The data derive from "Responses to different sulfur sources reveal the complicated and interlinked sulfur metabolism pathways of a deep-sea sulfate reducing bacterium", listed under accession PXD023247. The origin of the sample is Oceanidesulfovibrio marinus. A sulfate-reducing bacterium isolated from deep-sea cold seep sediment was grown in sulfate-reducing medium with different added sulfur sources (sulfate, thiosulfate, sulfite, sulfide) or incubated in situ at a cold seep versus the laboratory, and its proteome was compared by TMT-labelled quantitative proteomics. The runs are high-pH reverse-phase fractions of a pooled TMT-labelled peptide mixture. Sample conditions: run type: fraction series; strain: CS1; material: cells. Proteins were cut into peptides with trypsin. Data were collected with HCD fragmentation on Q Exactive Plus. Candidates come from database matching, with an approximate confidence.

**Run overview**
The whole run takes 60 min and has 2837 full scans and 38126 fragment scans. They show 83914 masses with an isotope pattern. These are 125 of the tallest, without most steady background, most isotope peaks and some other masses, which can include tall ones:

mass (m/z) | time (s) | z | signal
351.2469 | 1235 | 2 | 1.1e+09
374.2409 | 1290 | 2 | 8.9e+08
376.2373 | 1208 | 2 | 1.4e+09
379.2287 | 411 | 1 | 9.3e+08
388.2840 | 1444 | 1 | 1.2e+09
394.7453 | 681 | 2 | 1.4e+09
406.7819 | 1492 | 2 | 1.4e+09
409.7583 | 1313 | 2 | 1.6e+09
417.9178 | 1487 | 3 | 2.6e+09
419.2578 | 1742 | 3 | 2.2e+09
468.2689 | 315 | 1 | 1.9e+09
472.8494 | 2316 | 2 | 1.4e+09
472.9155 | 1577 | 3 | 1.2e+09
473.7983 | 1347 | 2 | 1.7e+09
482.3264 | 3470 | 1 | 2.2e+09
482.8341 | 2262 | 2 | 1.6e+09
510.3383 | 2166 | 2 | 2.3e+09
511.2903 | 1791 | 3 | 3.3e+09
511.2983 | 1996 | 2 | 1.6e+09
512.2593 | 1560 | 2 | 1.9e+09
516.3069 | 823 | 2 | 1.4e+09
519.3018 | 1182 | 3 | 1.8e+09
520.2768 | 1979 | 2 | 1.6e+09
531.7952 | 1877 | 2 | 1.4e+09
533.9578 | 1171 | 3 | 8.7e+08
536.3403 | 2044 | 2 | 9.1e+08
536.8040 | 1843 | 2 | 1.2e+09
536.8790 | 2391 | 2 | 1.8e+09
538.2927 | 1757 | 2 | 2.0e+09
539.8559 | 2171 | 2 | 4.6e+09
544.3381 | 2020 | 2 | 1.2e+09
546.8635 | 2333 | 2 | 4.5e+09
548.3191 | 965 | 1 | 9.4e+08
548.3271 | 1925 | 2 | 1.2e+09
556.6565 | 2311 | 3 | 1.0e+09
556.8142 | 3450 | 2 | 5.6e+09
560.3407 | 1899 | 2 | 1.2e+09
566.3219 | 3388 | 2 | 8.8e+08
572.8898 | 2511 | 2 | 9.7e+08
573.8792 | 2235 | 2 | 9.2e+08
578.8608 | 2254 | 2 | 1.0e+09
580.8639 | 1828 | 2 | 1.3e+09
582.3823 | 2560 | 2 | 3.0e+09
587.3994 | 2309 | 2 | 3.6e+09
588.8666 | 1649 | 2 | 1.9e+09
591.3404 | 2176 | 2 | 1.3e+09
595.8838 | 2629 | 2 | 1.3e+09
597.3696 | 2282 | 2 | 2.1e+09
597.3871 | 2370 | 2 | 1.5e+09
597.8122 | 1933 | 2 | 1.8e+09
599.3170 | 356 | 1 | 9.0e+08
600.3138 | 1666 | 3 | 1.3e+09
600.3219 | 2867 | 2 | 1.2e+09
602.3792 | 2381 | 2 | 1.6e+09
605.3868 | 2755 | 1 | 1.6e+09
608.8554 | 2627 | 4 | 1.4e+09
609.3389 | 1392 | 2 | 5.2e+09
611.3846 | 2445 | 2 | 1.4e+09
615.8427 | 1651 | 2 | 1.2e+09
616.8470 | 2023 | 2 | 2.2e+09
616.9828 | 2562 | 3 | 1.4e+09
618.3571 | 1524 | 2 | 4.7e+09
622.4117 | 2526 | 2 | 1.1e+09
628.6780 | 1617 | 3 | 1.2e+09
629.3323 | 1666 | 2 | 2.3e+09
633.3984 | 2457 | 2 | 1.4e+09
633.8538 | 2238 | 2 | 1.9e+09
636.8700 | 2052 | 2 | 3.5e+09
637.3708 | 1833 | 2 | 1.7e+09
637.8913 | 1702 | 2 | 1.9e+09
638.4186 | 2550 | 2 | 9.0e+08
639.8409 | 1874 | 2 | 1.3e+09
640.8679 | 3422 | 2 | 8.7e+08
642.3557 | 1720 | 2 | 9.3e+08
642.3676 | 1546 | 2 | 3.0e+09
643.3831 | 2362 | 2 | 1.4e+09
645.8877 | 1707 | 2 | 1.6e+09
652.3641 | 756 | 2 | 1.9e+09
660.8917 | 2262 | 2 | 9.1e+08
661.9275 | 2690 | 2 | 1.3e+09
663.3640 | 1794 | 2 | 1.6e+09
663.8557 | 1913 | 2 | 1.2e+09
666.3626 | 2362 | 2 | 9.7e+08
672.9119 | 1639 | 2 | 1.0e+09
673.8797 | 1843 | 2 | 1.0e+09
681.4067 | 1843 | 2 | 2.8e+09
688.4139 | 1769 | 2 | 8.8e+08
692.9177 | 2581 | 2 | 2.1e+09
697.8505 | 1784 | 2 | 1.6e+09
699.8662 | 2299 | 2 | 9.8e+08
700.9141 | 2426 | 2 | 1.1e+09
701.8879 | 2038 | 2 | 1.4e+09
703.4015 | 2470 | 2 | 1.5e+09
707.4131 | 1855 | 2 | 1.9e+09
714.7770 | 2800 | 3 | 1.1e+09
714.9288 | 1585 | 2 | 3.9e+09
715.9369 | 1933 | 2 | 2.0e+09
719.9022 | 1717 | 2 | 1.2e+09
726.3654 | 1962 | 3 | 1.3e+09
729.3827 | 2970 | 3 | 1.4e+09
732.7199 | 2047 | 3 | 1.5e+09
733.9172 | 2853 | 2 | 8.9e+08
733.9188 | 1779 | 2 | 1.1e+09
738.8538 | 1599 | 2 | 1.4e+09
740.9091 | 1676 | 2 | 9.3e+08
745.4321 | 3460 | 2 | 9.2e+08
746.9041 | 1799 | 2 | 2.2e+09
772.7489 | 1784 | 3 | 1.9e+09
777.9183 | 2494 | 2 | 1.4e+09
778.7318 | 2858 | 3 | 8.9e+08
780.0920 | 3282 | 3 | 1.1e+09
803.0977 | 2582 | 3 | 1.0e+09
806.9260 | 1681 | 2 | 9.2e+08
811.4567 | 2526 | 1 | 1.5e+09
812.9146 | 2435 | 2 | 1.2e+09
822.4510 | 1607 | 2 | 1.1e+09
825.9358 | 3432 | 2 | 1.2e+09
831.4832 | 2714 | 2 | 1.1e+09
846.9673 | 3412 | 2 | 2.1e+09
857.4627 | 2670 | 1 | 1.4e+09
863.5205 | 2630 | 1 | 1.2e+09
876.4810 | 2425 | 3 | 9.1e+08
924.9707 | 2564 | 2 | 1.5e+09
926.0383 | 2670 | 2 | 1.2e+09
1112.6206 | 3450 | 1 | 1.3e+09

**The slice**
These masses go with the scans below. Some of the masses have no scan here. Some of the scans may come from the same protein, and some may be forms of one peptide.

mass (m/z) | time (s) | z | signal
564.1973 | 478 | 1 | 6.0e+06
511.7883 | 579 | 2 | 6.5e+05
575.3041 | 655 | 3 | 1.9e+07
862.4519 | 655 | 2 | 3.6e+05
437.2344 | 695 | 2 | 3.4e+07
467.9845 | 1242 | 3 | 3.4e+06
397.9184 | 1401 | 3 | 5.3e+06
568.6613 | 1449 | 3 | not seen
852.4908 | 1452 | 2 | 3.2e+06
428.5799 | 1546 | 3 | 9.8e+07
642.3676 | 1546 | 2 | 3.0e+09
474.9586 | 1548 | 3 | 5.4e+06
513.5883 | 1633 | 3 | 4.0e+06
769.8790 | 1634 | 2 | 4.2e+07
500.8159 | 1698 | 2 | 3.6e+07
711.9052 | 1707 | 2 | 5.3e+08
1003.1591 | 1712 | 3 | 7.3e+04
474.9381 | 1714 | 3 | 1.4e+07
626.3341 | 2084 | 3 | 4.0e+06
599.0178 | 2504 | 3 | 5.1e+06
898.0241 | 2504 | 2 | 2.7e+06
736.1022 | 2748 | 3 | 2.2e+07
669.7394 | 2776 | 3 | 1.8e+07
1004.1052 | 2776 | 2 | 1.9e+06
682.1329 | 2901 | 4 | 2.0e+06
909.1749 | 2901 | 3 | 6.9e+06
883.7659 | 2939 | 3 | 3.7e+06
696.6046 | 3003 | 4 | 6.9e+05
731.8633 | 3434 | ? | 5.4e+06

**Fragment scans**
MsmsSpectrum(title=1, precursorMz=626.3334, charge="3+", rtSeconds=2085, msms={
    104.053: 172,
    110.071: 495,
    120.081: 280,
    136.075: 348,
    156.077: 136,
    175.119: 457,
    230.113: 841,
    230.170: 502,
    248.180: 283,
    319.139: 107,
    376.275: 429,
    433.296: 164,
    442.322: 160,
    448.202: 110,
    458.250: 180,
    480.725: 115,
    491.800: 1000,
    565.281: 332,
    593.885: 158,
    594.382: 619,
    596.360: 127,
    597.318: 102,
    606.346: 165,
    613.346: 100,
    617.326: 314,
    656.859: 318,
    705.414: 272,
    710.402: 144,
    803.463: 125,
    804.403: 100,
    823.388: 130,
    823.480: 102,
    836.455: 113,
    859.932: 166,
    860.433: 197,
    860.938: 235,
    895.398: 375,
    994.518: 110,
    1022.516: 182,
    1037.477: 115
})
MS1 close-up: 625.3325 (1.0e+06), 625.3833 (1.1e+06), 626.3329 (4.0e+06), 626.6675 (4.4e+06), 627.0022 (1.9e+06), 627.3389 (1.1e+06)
ID: [+229.1629]-YGDSQDAAILRPWR
Reliability: 0.90
From: Uncharacterized protein (DQK91_02085, A0A6P1ZLB3)
Annotated peaks:
175.12: y1
458.25: y3
491.80: y8++
613.35: y10++
656.86: y11++
565.28: b3
895.40: b6
1037.48: b8
710.40: y5-NH3
136.08: immonium Y
230.17: cleaved tag

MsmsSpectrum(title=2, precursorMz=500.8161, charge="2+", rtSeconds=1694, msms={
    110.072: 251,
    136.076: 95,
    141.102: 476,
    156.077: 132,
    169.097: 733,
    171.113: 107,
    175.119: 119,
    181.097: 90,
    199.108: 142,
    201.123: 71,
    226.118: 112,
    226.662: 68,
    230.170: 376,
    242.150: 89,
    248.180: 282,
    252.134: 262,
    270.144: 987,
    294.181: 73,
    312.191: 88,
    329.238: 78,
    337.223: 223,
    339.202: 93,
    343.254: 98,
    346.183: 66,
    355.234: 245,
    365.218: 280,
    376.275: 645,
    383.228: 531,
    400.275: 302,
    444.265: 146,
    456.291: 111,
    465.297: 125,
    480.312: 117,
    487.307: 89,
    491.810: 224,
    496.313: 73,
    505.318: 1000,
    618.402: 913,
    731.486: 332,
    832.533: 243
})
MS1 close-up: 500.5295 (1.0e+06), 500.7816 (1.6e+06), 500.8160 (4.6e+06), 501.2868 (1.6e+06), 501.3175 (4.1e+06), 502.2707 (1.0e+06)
ID: unknown

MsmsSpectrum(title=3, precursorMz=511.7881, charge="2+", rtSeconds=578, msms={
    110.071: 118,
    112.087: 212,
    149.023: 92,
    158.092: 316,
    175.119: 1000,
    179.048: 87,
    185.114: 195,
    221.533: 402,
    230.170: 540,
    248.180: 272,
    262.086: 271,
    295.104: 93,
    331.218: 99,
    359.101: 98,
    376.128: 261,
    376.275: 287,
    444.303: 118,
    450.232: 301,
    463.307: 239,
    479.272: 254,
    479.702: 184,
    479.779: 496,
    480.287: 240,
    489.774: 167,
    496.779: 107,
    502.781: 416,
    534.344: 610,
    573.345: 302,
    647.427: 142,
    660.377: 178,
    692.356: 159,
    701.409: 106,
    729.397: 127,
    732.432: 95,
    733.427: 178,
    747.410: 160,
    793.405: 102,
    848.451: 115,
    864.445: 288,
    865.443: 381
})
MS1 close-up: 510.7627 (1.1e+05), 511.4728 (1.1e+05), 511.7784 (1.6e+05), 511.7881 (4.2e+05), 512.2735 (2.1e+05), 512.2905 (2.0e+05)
ID: [+229.1629]-TIESSTR
Reliability: 0.99
From: histidine kinase (DQK91_04280, A0A6P1ZKK6)
Annotated peaks:
175.12: y1
450.23: y4
692.36: y6
331.22: b1
444.30: b2
573.35: b3
660.38: b4
747.41: b5
848.45: b6
158.09: y1-NH3
729.40: b5-H2O
502.78: parent-H2O++
112.09: immonium R-NH3
230.17: cleaved tag

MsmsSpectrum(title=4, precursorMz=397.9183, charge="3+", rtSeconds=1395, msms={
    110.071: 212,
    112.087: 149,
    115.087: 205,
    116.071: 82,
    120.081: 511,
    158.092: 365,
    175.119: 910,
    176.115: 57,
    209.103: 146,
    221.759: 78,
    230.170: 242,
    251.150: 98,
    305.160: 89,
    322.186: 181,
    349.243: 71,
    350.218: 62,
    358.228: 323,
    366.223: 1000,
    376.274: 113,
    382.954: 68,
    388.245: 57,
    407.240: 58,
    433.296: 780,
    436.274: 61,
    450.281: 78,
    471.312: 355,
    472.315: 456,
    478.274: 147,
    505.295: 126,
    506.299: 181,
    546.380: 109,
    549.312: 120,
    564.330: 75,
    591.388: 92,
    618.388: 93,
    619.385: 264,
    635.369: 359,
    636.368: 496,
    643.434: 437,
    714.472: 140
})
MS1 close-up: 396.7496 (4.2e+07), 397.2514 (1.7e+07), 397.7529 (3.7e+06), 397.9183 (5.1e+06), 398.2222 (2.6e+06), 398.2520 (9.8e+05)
ID: AGVLHAPLGK[+229.1629]
Reliability: 0.99
From: Large ribosomal subunit protein uL1 (rplA, A0A6P1ZIH1)
Annotated peaks:
376.27: y1
433.30: y2
546.38: y3
643.43: y4
714.47: y5
478.27: b5
549.31: b6
450.28: a5
322.19: LHA internal
350.22: VLH internal
407.24: GVLH internal
110.07: immonium H
230.17: cleaved tag

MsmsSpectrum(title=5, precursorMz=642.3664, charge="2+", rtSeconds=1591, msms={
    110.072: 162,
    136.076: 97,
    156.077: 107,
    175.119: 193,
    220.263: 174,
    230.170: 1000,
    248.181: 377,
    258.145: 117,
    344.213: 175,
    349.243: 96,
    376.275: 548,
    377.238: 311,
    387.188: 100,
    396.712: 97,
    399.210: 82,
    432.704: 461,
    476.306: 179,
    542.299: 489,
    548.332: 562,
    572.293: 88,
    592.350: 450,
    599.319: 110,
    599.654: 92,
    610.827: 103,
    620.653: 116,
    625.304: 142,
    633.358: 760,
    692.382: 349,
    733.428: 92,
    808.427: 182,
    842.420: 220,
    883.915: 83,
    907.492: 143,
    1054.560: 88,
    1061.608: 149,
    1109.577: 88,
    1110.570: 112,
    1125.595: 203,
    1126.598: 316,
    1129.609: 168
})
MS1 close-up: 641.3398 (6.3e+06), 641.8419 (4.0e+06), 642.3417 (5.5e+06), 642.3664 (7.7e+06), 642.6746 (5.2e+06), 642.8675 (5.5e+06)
ID: [+229.1629]-AIYDESK[+229.1629]
Reliability: 0.70
From: histidine kinase (DQK91_04280, A0A6P1ZKK6), if the peptide is right
Annotated peaks:
376.28: y1
592.35: y3
692.38: b4
633.36: parent-H2O++
136.08: immonium Y
230.17: cleaved tag

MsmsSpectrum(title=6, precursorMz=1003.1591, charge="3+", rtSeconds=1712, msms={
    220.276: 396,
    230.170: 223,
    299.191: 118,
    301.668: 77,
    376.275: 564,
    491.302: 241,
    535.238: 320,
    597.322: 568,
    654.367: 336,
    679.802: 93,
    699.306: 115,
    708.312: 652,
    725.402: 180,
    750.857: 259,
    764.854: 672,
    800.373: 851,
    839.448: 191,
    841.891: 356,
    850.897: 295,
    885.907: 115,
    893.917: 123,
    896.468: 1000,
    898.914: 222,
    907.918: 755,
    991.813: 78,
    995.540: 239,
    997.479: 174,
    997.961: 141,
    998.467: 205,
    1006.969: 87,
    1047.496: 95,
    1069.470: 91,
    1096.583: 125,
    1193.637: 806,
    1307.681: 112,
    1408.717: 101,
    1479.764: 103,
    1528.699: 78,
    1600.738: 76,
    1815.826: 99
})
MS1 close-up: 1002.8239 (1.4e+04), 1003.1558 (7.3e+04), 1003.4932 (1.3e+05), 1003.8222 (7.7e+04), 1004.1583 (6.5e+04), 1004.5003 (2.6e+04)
ID: unknown

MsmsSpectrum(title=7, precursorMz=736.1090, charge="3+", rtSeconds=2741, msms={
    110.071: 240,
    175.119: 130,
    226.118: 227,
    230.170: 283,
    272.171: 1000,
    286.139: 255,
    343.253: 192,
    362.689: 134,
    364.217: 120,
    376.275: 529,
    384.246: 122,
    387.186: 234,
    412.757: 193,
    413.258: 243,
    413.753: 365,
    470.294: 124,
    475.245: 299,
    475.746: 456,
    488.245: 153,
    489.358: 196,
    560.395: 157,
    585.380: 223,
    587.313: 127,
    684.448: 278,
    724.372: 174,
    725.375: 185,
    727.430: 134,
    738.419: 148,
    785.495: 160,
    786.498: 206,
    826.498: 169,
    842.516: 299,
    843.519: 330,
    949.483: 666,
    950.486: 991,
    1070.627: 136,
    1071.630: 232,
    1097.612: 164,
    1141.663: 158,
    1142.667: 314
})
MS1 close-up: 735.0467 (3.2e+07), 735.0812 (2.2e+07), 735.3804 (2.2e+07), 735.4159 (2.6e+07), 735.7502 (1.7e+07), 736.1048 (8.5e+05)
ID: [+229.1629]-AQNALVLAVPADNPAGVK[+229.1629]
Reliability: 0.60
From: Molybdate ABC transporter substrate-binding protein (modA, A0A6P1ZHP4), if the peptide is right
Annotated peaks:
376.28: y1
1097.61: y9
727.43: b5
826.50: b6
230.17: cleaved tag

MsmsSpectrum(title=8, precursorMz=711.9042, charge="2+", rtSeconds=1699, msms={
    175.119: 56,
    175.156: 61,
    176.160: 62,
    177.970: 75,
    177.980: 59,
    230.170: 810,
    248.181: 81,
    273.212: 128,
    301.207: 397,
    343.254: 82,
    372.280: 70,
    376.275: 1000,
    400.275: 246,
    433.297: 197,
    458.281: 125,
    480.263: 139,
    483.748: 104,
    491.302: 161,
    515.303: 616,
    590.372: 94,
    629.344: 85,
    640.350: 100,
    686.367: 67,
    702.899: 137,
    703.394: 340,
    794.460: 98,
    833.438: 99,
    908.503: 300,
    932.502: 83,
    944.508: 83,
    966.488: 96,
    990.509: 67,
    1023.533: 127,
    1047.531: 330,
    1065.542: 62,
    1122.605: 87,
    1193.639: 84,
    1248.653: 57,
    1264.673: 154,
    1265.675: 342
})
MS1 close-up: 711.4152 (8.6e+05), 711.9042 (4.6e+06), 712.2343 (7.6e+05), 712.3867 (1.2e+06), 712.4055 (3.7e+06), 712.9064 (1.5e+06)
ID: [+229.1629]-AVDNGFVDK[+229.1629]
Reliability: 0.99
From: Molybdate ABC transporter substrate-binding protein (modA, A0A6P1ZHP4)
Annotated peaks:
376.28: y1
491.30: y2
590.37: y3
794.46: y5
908.50: y6
1023.53: y7
1122.61: y8
301.21: b1
400.28: b2
515.30: b3
629.34: b4
686.37: b5
833.44: b6
932.50: b7
1047.53: b8
273.21: a1
372.28: a2
702.90: parent-H2O++
703.39: parent-NH3++
230.17: cleaved tag

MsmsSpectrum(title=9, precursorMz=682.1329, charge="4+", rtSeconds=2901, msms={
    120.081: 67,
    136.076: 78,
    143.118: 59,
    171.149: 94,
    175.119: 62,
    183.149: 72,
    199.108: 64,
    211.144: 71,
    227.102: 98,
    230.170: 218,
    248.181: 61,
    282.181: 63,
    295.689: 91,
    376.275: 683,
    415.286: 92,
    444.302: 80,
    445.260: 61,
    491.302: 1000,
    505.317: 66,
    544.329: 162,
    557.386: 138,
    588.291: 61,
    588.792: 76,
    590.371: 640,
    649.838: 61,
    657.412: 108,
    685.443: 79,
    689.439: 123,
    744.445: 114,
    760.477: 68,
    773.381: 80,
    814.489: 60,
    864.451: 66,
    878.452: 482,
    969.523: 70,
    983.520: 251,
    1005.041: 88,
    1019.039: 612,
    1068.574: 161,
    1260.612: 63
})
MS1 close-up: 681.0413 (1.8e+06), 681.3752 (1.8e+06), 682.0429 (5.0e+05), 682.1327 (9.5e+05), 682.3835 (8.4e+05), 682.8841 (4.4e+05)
ID: [+229.1629]-TLLQETDDDERPLPLAVVDK[+229.1629]
Reliability: 0.99
From: Uncharacterized protein (DQK91_02085, A0A6P1ZLB3)
Annotated peaks:
376.28: y1
491.30: y2
590.37: y3
295.69: y3++
689.44: y4
760.48: y5
444.30: b2
557.39: b3
685.44: b4
814.49: b5
1260.61: b9
773.38: b11++
878.45: b13++
983.52: b15++
1019.04: b16++
1068.57: b17++
183.15: PL-CO internal
211.14: PL internal
282.18: PLA internal
230.17: cleaved tag

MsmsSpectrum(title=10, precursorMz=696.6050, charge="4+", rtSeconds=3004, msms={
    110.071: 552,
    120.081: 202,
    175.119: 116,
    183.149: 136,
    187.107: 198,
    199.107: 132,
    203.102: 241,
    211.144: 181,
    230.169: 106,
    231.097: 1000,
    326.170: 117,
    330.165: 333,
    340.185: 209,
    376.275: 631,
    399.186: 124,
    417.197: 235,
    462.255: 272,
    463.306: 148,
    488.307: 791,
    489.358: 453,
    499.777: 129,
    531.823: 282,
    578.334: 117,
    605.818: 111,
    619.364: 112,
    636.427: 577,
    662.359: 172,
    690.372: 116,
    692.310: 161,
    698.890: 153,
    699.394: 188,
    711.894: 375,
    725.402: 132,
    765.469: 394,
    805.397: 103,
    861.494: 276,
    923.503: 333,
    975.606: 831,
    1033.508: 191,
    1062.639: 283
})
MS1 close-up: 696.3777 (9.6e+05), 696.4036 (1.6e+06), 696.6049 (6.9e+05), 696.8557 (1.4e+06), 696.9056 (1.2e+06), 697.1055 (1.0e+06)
ID: [+229.1629]-FLELEHPDLVPHFEALDTM[+15.9949]ER
Reliability: 0.90
From: Uncharacterized protein (DQK91_02085, A0A6P1ZLB3)
Annotated peaks:
175.12: y1
619.36: b3
861.49: b5
499.78: b6++
605.82: b8++
662.36: b9++
711.89: b10++
417.20: y7-H2O++
326.17: PDL internal
330.17: LDT internal
110.07: immonium H
120.08: immonium F
230.17: cleaved tag

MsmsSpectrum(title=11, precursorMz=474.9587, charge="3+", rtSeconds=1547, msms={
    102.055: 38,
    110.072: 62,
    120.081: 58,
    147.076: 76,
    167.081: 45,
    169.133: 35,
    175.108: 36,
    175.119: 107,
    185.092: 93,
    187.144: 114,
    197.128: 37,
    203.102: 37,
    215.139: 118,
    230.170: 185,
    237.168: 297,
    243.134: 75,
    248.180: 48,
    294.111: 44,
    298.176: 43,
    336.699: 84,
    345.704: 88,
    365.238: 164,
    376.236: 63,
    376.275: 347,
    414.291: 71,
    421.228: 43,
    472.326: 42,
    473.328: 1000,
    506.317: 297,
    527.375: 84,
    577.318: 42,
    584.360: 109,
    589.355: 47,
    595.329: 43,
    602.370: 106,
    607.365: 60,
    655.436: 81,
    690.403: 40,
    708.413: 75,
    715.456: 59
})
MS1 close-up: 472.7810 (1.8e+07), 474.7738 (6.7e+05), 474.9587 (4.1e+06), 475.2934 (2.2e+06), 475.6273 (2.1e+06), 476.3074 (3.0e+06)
ID: [+229.1629]-LYTTLEPK[+229.1629]
Reliability: 0.99
From: Molybdate ABC transporter substrate-binding protein (modA, A0A6P1ZHP4)
Annotated peaks:
376.28: y1
473.33: y2
237.17: y2++
602.37: y3
715.46: y4
506.32: b2
607.37: b3
708.41: b4
584.36: y3-H2O
589.36: b3-H2O
690.40: b4-H2O
175.11: TT-CO internal
185.09: TT-H2O internal
187.14: TL-CO internal
197.13: TL-H2O internal
203.10: TT internal
215.14: TL internal
243.13: LE internal
102.06: immonium E
230.17: cleaved tag

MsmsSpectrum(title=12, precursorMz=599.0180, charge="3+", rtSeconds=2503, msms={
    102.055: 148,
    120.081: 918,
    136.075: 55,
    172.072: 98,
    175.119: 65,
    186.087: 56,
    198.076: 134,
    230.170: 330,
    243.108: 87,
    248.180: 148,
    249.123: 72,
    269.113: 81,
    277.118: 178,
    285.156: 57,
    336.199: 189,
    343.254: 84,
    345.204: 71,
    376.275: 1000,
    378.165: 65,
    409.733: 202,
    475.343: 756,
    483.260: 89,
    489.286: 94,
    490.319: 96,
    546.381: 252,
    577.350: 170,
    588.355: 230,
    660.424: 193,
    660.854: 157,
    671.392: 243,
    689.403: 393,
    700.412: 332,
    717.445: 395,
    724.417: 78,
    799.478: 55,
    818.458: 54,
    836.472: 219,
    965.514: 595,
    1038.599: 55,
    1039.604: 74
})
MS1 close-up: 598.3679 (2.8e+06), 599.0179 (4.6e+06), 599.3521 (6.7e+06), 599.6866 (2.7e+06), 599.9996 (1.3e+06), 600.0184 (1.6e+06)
ID: [+229.1629]-TGTVTFEIGNAVK[+229.1629]
Reliability: 0.99
From: Large ribosomal subunit protein uL1 (rplA, A0A6P1ZIH1)
Annotated peaks:
376.28: y1
475.34: y2
546.38: y3
660.42: y4
717.45: y5
489.29: b3
588.36: b4
689.40: b5
836.47: b6
965.51: b7
700.41: y5-NH3
671.39: b5-H2O
818.46: b6-H2O
172.07: GN internal
186.09: NA internal
243.11: GNA internal
249.12: TF internal
277.12: FE internal
285.16: IGN internal
378.17: TFE internal
102.06: immonium E
120.08: immonium F
230.17: cleaved tag

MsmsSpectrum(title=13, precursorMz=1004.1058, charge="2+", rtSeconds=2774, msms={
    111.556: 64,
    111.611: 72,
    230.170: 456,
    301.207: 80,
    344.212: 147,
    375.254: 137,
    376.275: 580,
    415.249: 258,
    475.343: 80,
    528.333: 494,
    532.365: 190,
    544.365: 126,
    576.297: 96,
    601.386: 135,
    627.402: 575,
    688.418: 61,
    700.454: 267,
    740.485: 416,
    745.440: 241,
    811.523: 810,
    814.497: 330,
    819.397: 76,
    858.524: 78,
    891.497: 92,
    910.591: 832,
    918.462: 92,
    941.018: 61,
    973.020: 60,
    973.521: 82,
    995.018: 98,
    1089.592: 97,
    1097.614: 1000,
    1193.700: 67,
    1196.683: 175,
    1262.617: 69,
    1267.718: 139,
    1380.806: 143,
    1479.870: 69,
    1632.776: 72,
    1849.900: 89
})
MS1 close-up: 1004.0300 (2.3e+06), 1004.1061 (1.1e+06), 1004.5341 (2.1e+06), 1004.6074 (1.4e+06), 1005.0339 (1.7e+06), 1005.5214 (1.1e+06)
ID: [+229.1629]-NALVLAVPADNPAGVK[+229.1629]
Reliability: 0.99
From: Molybdate ABC transporter substrate-binding protein (modA, A0A6P1ZHP4)
Annotated peaks:
376.28: y1
475.34: y2
532.37: y3
700.45: y5
814.50: y6
1097.61: y9
1196.68: y10
1267.72: y11
1380.81: y12
1479.87: y13
344.21: b1
415.25: b2
528.33: b3
627.40: b4
740.49: b5
811.52: b6
910.59: b7
1193.70: b10
230.17: cleaved tag

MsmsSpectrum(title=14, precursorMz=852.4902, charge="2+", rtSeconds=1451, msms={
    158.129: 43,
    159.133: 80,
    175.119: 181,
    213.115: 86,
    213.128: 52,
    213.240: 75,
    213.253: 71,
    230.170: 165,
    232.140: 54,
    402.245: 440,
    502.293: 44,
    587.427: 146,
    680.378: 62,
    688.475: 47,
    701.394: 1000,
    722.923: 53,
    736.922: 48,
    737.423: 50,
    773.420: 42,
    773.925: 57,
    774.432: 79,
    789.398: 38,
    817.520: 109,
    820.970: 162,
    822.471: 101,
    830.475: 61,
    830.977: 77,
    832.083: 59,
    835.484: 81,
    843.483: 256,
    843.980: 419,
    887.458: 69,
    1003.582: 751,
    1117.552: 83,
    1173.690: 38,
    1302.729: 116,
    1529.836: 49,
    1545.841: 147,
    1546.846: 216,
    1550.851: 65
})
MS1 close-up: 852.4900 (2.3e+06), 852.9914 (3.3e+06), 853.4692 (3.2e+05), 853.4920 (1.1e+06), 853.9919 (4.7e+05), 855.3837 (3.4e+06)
ID: [+229.1629]-K[+229.1629]TEADGLEGLGR
Reliability: 0.99
From: HD domain-containing protein (DQK91_01920, A0A6P1ZL83)
Annotated peaks:
175.12: y1
232.14: y2
402.25: y4
701.39: y7
887.46: y9
1117.55: y11
587.43: b1
688.48: b2
817.52: b3
1003.58: b5
1173.69: b7
1302.73: b8
680.38: b9++
736.92: b10++
843.48: parent-H2O++
843.98: parent-NH3++
230.17: cleaved tag
737.42: b10++ 13C

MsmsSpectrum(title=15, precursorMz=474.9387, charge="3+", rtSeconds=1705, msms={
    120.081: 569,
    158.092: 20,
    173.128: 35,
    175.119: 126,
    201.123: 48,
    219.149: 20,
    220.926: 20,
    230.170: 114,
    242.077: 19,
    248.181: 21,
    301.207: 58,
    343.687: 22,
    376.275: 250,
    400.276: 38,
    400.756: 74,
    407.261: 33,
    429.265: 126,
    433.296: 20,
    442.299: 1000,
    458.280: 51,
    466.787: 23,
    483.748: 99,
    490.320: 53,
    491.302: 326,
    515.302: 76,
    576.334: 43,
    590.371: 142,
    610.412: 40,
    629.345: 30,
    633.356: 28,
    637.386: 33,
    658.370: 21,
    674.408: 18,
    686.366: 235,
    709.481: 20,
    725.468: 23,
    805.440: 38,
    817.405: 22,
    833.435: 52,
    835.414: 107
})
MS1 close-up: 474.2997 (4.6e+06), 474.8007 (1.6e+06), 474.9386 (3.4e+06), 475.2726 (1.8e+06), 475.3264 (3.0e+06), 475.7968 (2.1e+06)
The same neutral mass as scan 8, in a different charge state and at about the same time. Recurring here: scan 8's b2, b3, b4, b5, b6, y1, y2 and y3.
ID: [+229.1629]-AVDNGFVDK[+229.1629]
Reliability: 0.99
From: Molybdate ABC transporter substrate-binding protein (modA, A0A6P1ZHP4)
Annotated peaks:
376.28: y1
491.30: y2
590.37: y3
301.21: b1
400.28: b2
515.30: b3
629.35: b4
686.37: b5
833.44: b6
658.37: a5
805.44: a6
120.08: immonium F
230.17: cleaved tag

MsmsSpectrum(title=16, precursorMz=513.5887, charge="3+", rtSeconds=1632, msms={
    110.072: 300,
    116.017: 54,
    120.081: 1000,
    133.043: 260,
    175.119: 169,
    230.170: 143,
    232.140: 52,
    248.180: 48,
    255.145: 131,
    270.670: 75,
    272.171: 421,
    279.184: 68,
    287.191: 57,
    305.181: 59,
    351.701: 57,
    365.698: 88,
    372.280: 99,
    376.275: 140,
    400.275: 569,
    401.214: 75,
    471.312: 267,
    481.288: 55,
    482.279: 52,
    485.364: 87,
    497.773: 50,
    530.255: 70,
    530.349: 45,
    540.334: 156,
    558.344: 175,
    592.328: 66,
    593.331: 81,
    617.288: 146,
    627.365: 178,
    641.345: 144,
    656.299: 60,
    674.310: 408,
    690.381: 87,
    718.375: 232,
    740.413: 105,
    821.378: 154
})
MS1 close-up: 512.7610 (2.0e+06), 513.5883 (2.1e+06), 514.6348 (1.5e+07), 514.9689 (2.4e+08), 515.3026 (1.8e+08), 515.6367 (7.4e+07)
ID: [+229.1629]-GLASC[+57.0215]FGSEEPR
Reliability: 0.99
From: Metal ABC transporter ATP-binding protein (DQK91_17455, A0A6P1ZFS0)
Annotated peaks:
175.12: y1
272.17: y2
401.21: y3
530.26: y4
617.29: y5
674.31: y6
821.38: y7
287.19: b1
400.28: b2
471.31: b3
558.34: b4
718.38: b5
255.15: y2-NH3
656.30: y6-H2O
540.33: b4-H2O
372.28: a2
530.35: a4
690.38: a5
120.08: immonium F
133.04: immonium C(cam)
230.17: cleaved tag

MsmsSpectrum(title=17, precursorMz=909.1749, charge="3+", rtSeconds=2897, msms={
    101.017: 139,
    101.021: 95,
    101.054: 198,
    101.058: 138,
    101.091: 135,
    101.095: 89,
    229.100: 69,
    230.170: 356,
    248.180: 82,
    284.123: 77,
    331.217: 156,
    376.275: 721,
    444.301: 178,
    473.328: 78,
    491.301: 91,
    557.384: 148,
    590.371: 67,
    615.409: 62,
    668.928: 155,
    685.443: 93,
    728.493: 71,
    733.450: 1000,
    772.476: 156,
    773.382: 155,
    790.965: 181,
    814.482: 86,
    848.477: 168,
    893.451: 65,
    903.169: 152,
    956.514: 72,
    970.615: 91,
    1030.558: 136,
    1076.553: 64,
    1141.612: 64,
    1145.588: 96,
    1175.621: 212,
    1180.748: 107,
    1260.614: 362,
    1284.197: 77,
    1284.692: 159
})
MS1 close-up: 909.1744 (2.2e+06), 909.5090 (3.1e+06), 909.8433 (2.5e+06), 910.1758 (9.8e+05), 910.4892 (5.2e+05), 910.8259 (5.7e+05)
The same neutral mass as scan 9, in a different charge state and at about the same time. Recurring here: scan 9's b3, b4, b5, b9, b11++, y1, y2 and y3.
ID: [+229.1629]-TLLQETDDDERPLPLAVVDK[+229.1629]
Reliability: 0.99
From: Uncharacterized protein (DQK91_02085, A0A6P1ZLB3)
Annotated peaks:
376.28: y1
491.30: y2
590.37: y3
970.62: y7
1180.75: y9
668.93: y10++
733.45: y11++
790.97: y12++
848.48: y13++
956.51: y15++
1141.61: y18++
331.22: b1
444.30: b2
557.38: b3
685.44: b4
814.48: b5
1030.56: b7
1145.59: b8
1260.61: b9
773.38: b11++
1175.62: b19++
1076.55: y17-NH3++
903.17: parent-H2O+++
230.17: cleaved tag

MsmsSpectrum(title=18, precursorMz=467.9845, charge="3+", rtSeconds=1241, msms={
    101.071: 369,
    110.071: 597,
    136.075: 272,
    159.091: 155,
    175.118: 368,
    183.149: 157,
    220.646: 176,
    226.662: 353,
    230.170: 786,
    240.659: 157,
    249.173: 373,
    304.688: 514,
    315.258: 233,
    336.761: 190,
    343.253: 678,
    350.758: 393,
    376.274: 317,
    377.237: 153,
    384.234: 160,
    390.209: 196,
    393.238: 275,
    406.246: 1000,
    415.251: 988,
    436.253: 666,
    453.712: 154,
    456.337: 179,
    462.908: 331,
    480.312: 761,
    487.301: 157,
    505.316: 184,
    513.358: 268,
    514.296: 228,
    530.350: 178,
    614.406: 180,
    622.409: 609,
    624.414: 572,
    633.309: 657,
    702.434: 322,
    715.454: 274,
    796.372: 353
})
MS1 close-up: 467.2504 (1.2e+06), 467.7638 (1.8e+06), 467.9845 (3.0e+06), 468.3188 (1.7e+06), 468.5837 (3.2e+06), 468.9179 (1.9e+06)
ID: [+229.1629]-LK[+229.1629]PSAAK[+229.1629]
Reliability: 0.95
From: Large ribosomal subunit protein uL1 (rplA, A0A6P1ZIH1)
Annotated peaks:
376.27: y1
702.43: y5
530.35: y6++
343.25: b1
350.76: b2++
315.26: a1
230.17: cleaved tag

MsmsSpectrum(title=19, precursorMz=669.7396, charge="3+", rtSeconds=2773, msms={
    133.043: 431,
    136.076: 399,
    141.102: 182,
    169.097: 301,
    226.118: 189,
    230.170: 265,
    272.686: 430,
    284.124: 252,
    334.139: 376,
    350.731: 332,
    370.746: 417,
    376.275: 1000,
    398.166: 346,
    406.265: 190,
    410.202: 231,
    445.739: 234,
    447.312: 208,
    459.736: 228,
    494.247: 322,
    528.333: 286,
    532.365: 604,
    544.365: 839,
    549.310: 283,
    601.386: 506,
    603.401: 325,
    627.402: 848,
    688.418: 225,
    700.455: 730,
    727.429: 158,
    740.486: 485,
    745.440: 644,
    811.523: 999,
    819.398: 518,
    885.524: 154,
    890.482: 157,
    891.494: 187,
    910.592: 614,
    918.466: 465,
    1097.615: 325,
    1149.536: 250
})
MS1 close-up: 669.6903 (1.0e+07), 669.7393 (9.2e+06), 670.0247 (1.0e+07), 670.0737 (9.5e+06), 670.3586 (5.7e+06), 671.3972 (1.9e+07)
The same neutral mass as scan 13, in a different charge state and at about the same time. Shared peaks include scan 13's b4, b5, b6, b7, y1, y3, y5 and y9.
ID: [+229.1629]-NALVLAVPADNPAGVK[+229.1629]
Reliability: 0.99
From: Molybdate ABC transporter substrate-binding protein (modA, A0A6P1ZHP4)
Annotated peaks:
376.28: y1
532.37: y3
603.40: y4
700.46: y5
350.73: y5++
1097.62: y9
549.31: y9++
528.33: b3
627.40: b4
740.49: b5
811.52: b6
910.59: b7
141.10: PA-CO internal
169.10: PA internal
226.12: PAG internal
284.12: PAD internal
398.17: PADN internal
230.17: cleaved tag

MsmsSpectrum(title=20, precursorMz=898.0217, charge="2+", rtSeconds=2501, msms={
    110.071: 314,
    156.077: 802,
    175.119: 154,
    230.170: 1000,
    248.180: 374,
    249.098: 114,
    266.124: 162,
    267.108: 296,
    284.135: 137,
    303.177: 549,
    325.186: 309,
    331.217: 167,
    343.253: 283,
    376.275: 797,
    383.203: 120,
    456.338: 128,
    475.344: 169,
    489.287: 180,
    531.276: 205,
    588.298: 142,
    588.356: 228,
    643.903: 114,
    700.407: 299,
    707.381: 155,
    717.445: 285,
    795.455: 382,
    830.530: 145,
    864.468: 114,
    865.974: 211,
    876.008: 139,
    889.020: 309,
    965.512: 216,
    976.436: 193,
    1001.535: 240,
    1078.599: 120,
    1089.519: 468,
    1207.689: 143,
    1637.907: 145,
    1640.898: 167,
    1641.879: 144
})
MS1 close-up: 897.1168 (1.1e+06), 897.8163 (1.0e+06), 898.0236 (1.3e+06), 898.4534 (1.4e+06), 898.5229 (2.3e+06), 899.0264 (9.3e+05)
The same neutral mass as scan 12, in a different charge state and at about the same time. Recurring here: that scan's b3, b4, b7, y1, y2 and y5.
ID: [+229.1629]-TGTVTFEIGNAVK[+229.1629]
Reliability: 0.99
From: Large ribosomal subunit protein uL1 (rplA, A0A6P1ZIH1)
Annotated peaks:
376.28: y1
475.34: y2
717.45: y5
830.53: y6
1207.69: y9
331.22: b1
489.29: b3
588.36: b4
965.51: b7
1078.60: b8
889.02: parent-H2O++
230.17: cleaved tag

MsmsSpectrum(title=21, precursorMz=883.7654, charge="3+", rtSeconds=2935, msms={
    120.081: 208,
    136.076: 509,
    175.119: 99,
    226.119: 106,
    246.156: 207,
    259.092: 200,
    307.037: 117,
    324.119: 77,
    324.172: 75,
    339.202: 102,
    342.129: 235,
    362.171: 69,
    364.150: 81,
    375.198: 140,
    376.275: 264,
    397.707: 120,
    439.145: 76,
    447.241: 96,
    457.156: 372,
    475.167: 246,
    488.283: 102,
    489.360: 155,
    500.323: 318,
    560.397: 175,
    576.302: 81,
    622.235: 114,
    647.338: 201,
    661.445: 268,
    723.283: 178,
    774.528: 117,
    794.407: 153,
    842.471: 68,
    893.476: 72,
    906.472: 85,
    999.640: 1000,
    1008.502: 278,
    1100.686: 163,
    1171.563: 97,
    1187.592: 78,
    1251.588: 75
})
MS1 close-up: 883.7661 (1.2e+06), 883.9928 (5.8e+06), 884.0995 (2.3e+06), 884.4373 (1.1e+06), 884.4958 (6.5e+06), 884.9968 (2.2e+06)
ID: [+229.1629]-M[+15.9949]AQAFVDYVQSEEGM[+15.9949]TLLEAR
Reliability: 0.99
From: Molybdate ABC transporter substrate-binding protein (modA, A0A6P1ZHP4)
Annotated peaks:
175.12: y1
246.16: y2
375.20: y3
488.28: y4
906.47: y8
1251.59: y11
576.30: b3
647.34: b4
794.41: b5
893.48: b6
1008.50: b7
1171.56: b8
842.47: y8-CH4SO
1187.59: y11-CH4SO
362.17: FVD internal
120.08: immonium F
136.08: immonium Y

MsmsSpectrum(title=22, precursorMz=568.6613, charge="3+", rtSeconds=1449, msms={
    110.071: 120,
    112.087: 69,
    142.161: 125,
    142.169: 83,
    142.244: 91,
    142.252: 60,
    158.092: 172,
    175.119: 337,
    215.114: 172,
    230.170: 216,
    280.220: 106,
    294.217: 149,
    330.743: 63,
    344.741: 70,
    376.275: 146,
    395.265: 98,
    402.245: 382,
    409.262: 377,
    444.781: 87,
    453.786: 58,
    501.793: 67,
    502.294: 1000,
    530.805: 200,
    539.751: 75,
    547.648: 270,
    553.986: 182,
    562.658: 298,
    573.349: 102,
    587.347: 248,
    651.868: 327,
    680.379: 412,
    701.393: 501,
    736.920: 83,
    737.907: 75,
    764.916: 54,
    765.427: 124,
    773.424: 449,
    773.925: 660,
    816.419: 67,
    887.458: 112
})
Same neutral mass as scan 14, in a different charge state and at about the same time. Shared peaks include that scan's b9++, b10++, y1, y4, y7 and y9.
ID: [+229.1629]-K[+229.1629]TEADGLEGLGR
Reliability: 0.99
From: HD domain-containing protein (DQK91_01920, A0A6P1ZL83)
Annotated peaks:
175.12: y1
402.25: y4
701.39: y7
816.42: y8
887.46: y9
294.22: b1++
344.74: b2++
409.26: b3++
444.78: b4++
502.29: b5++
530.81: b6++
587.35: b7++
651.87: b8++
680.38: b9++
736.92: b10++
765.43: b11++
158.09: y1-NH3
215.11: y2-NH3
562.66: parent-H2O+++
112.09: immonium R-NH3
230.17: cleaved tag

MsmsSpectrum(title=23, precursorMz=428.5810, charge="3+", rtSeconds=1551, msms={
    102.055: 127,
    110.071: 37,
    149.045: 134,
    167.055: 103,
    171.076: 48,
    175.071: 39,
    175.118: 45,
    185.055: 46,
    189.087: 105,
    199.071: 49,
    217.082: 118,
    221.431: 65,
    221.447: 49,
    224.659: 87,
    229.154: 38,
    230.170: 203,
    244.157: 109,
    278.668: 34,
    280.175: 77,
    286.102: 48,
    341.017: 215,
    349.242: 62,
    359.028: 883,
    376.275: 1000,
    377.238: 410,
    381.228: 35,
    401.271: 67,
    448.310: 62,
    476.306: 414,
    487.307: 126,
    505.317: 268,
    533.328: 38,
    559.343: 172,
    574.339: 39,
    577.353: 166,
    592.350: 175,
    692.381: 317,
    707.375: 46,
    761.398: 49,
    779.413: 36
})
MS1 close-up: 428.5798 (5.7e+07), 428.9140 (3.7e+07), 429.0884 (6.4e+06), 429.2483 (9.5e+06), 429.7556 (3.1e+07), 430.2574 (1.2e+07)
ID: [+229.1629]-AIYDSEK[+229.1629]
Reliability: 0.70
Alternative assignments: [+229.1629]-AIYDESK[+229.1629], probability 0.05
These differ by one swap of neighbours.
Annotated peaks for the first candidate:
376.28: y1
505.32: y2
592.35: y3
707.38: y4
577.35: b3
692.38: b4
779.41: b5
487.31: y2-H2O
244.16: y2-H2O++
574.34: y3-H2O
559.34: b3-H2O
761.40: b5-H2O
189.09: SE-CO internal
199.07: SE-H2O internal
217.08: SE internal
102.06: immonium E
230.17: cleaved tag

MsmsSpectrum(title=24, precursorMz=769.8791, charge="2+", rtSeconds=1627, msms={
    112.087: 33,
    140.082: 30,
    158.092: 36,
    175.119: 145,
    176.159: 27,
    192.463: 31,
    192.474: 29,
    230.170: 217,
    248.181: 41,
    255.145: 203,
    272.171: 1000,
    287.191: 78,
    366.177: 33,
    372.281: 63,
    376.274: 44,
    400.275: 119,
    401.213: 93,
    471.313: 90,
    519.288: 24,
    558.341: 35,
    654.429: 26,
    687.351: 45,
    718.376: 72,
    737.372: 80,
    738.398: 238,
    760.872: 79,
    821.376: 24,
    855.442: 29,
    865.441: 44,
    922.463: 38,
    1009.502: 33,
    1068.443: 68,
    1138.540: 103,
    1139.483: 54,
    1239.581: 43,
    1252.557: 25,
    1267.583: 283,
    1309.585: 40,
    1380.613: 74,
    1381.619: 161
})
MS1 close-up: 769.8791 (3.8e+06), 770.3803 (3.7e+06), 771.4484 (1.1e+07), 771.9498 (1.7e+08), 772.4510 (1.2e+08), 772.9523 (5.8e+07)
The same neutral mass as scan 16, at another charge and at about the same time. Recurring here: that scan's b2, b3, b4, b5, y1, y2, y3 and y7.
ID: [+229.1629]-GLASC[+57.0215]FGSEEPR
Reliability: 0.99
From: Metal ABC transporter ATP-binding protein (DQK91_17455, A0A6P1ZFS0)
Annotated peaks:
175.12: y1
272.17: y2
401.21: y3
821.38: y7
1068.44: y9
1139.48: y10
1252.56: y11
287.19: b1
400.28: b2
471.31: b3
558.34: b4
718.38: b5
865.44: b6
922.46: b7
1009.50: b8
1138.54: b9
1267.58: b10
158.09: y1-NH3
255.15: y2-NH3
372.28: a2
1239.58: a10
760.87: parent-H2O++
112.09: immonium R-NH3
230.17: cleaved tag

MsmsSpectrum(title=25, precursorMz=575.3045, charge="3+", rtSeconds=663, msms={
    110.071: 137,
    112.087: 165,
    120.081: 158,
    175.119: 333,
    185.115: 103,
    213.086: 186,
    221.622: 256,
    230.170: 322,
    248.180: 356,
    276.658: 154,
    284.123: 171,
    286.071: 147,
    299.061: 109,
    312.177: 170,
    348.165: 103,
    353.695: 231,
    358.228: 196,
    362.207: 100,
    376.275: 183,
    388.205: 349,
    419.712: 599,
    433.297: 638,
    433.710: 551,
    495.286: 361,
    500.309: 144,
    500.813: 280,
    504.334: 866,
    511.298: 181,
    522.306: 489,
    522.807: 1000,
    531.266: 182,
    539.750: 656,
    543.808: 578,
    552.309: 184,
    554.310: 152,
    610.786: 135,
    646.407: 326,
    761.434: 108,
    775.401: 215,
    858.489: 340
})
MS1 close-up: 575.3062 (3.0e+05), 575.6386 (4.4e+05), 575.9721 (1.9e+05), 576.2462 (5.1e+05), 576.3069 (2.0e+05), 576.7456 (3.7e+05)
ID: [+229.1629]-QHGPGC[+57.0215]PDAAAGK[+229.1629]
Reliability: 0.99
From: Metal ABC transporter ATP-binding protein (DQK91_17455, A0A6P1ZFS0)
Annotated peaks:
376.28: y1
433.30: y2
504.33: y3
646.41: y5
761.43: y6
858.49: y7
358.23: b1
495.29: b2
552.31: b3
276.66: b3++
353.70: b5++
433.71: b6++
539.75: b8++
610.79: b10++
213.09: PD internal
284.12: PDA internal
110.07: immonium H
230.17: cleaved tag

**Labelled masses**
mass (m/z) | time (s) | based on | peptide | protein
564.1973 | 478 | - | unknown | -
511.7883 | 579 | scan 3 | [+229.1629]-TIESSTR | histidine kinase (A0A6P1ZKK6)
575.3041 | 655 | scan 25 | [+229.1629]-QHGPGC[+57.0215]PDAAAGK[+229.1629] | Metal ABC transporter ATP-binding protein (A0A6P1ZFS0)
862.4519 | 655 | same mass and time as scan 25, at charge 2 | [+229.1629]-QHGPGC[+57.0215]PDAAAGK[+229.1629] | Metal ABC transporter ATP-binding protein (A0A6P1ZFS0)
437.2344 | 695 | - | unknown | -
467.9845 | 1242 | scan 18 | [+229.1629]-LK[+229.1629]PSAAK[+229.1629] | rplA
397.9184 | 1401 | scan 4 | AGVLHAPLGK[+229.1629] | rplA
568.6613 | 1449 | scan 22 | [+229.1629]-K[+229.1629]TEADGLEGLGR | HD domain-containing protein (A0A6P1ZL83)
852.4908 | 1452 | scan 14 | [+229.1629]-K[+229.1629]TEADGLEGLGR | HD domain-containing protein (A0A6P1ZL83)
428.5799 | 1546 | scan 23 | [+229.1629]-AIYDSEK[+229.1629] (uncertain) | -
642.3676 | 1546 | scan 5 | [+229.1629]-AIYDESK[+229.1629] (uncertain) | histidine kinase (A0A6P1ZKK6), if the peptide is right
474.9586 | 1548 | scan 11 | [+229.1629]-LYTTLEPK[+229.1629] | modA
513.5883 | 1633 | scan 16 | [+229.1629]-GLASC[+57.0215]FGSEEPR | Metal ABC transporter ATP-binding protein (A0A6P1ZFS0)
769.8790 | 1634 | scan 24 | [+229.1629]-GLASC[+57.0215]FGSEEPR | Metal ABC transporter ATP-binding protein (A0A6P1ZFS0)
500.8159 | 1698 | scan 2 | unknown | -
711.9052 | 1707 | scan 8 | [+229.1629]-AVDNGFVDK[+229.1629] | modA
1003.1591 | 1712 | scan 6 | unknown | -
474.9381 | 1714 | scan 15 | [+229.1629]-AVDNGFVDK[+229.1629] | modA
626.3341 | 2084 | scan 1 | [+229.1629]-YGDSQDAAILRPWR | Uncharacterized protein (A0A6P1ZLB3)
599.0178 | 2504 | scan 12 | [+229.1629]-TGTVTFEIGNAVK[+229.1629] | rplA
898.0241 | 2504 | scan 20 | [+229.1629]-TGTVTFEIGNAVK[+229.1629] | rplA
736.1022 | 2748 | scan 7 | [+229.1629]-AQNALVLAVPADNPAGVK[+229.1629] (uncertain) | modA, if the peptide is right
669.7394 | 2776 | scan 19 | [+229.1629]-NALVLAVPADNPAGVK[+229.1629] | modA
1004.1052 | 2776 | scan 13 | [+229.1629]-NALVLAVPADNPAGVK[+229.1629] | modA
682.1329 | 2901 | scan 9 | [+229.1629]-TLLQETDDDERPLPLAVVDK[+229.1629] | Uncharacterized protein (A0A6P1ZLB3)
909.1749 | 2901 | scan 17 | [+229.1629]-TLLQETDDDERPLPLAVVDK[+229.1629] | Uncharacterized protein (A0A6P1ZLB3)
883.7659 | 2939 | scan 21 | [+229.1629]-M[+15.9949]AQAFVDYVQSEEGM[+15.9949]TLLEAR | modA
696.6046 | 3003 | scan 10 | [+229.1629]-FLELEHPDLVPHFEALDTM[+15.9949]ER | Uncharacterized protein (A0A6P1ZLB3)
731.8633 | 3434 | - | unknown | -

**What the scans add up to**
- Scans 1, 9, 10 and 17: 3 peptides of Uncharacterized protein (DQK91_02085, A0A6P1ZLB3). These scans cover residues 41-54, 78-97 and 388-408 of its 578 residues.
- Scans 4, 12, 18 and 20: 3 peptides of Large ribosomal subunit protein uL1 (rplA, A0A6P1ZIH1). These scans cover residues 141-153, 167-176 and 198-204 of its 234 residues.
- Scans 8, 11, 13, 15, 19 and 21: 4 peptides of Molybdate ABC transporter substrate-binding protein (modA, A0A6P1ZHP4). These scans cover residues 91-99, 108-123, 159-166 and 229-249 of its 254 residues. Scan 7 may belong here too.
- Scans 16, 24 and 25: 2 peptides of Metal ABC transporter ATP-binding protein (DQK91_17455, A0A6P1ZFS0). These scans cover residues 245-269 of its 271 residues.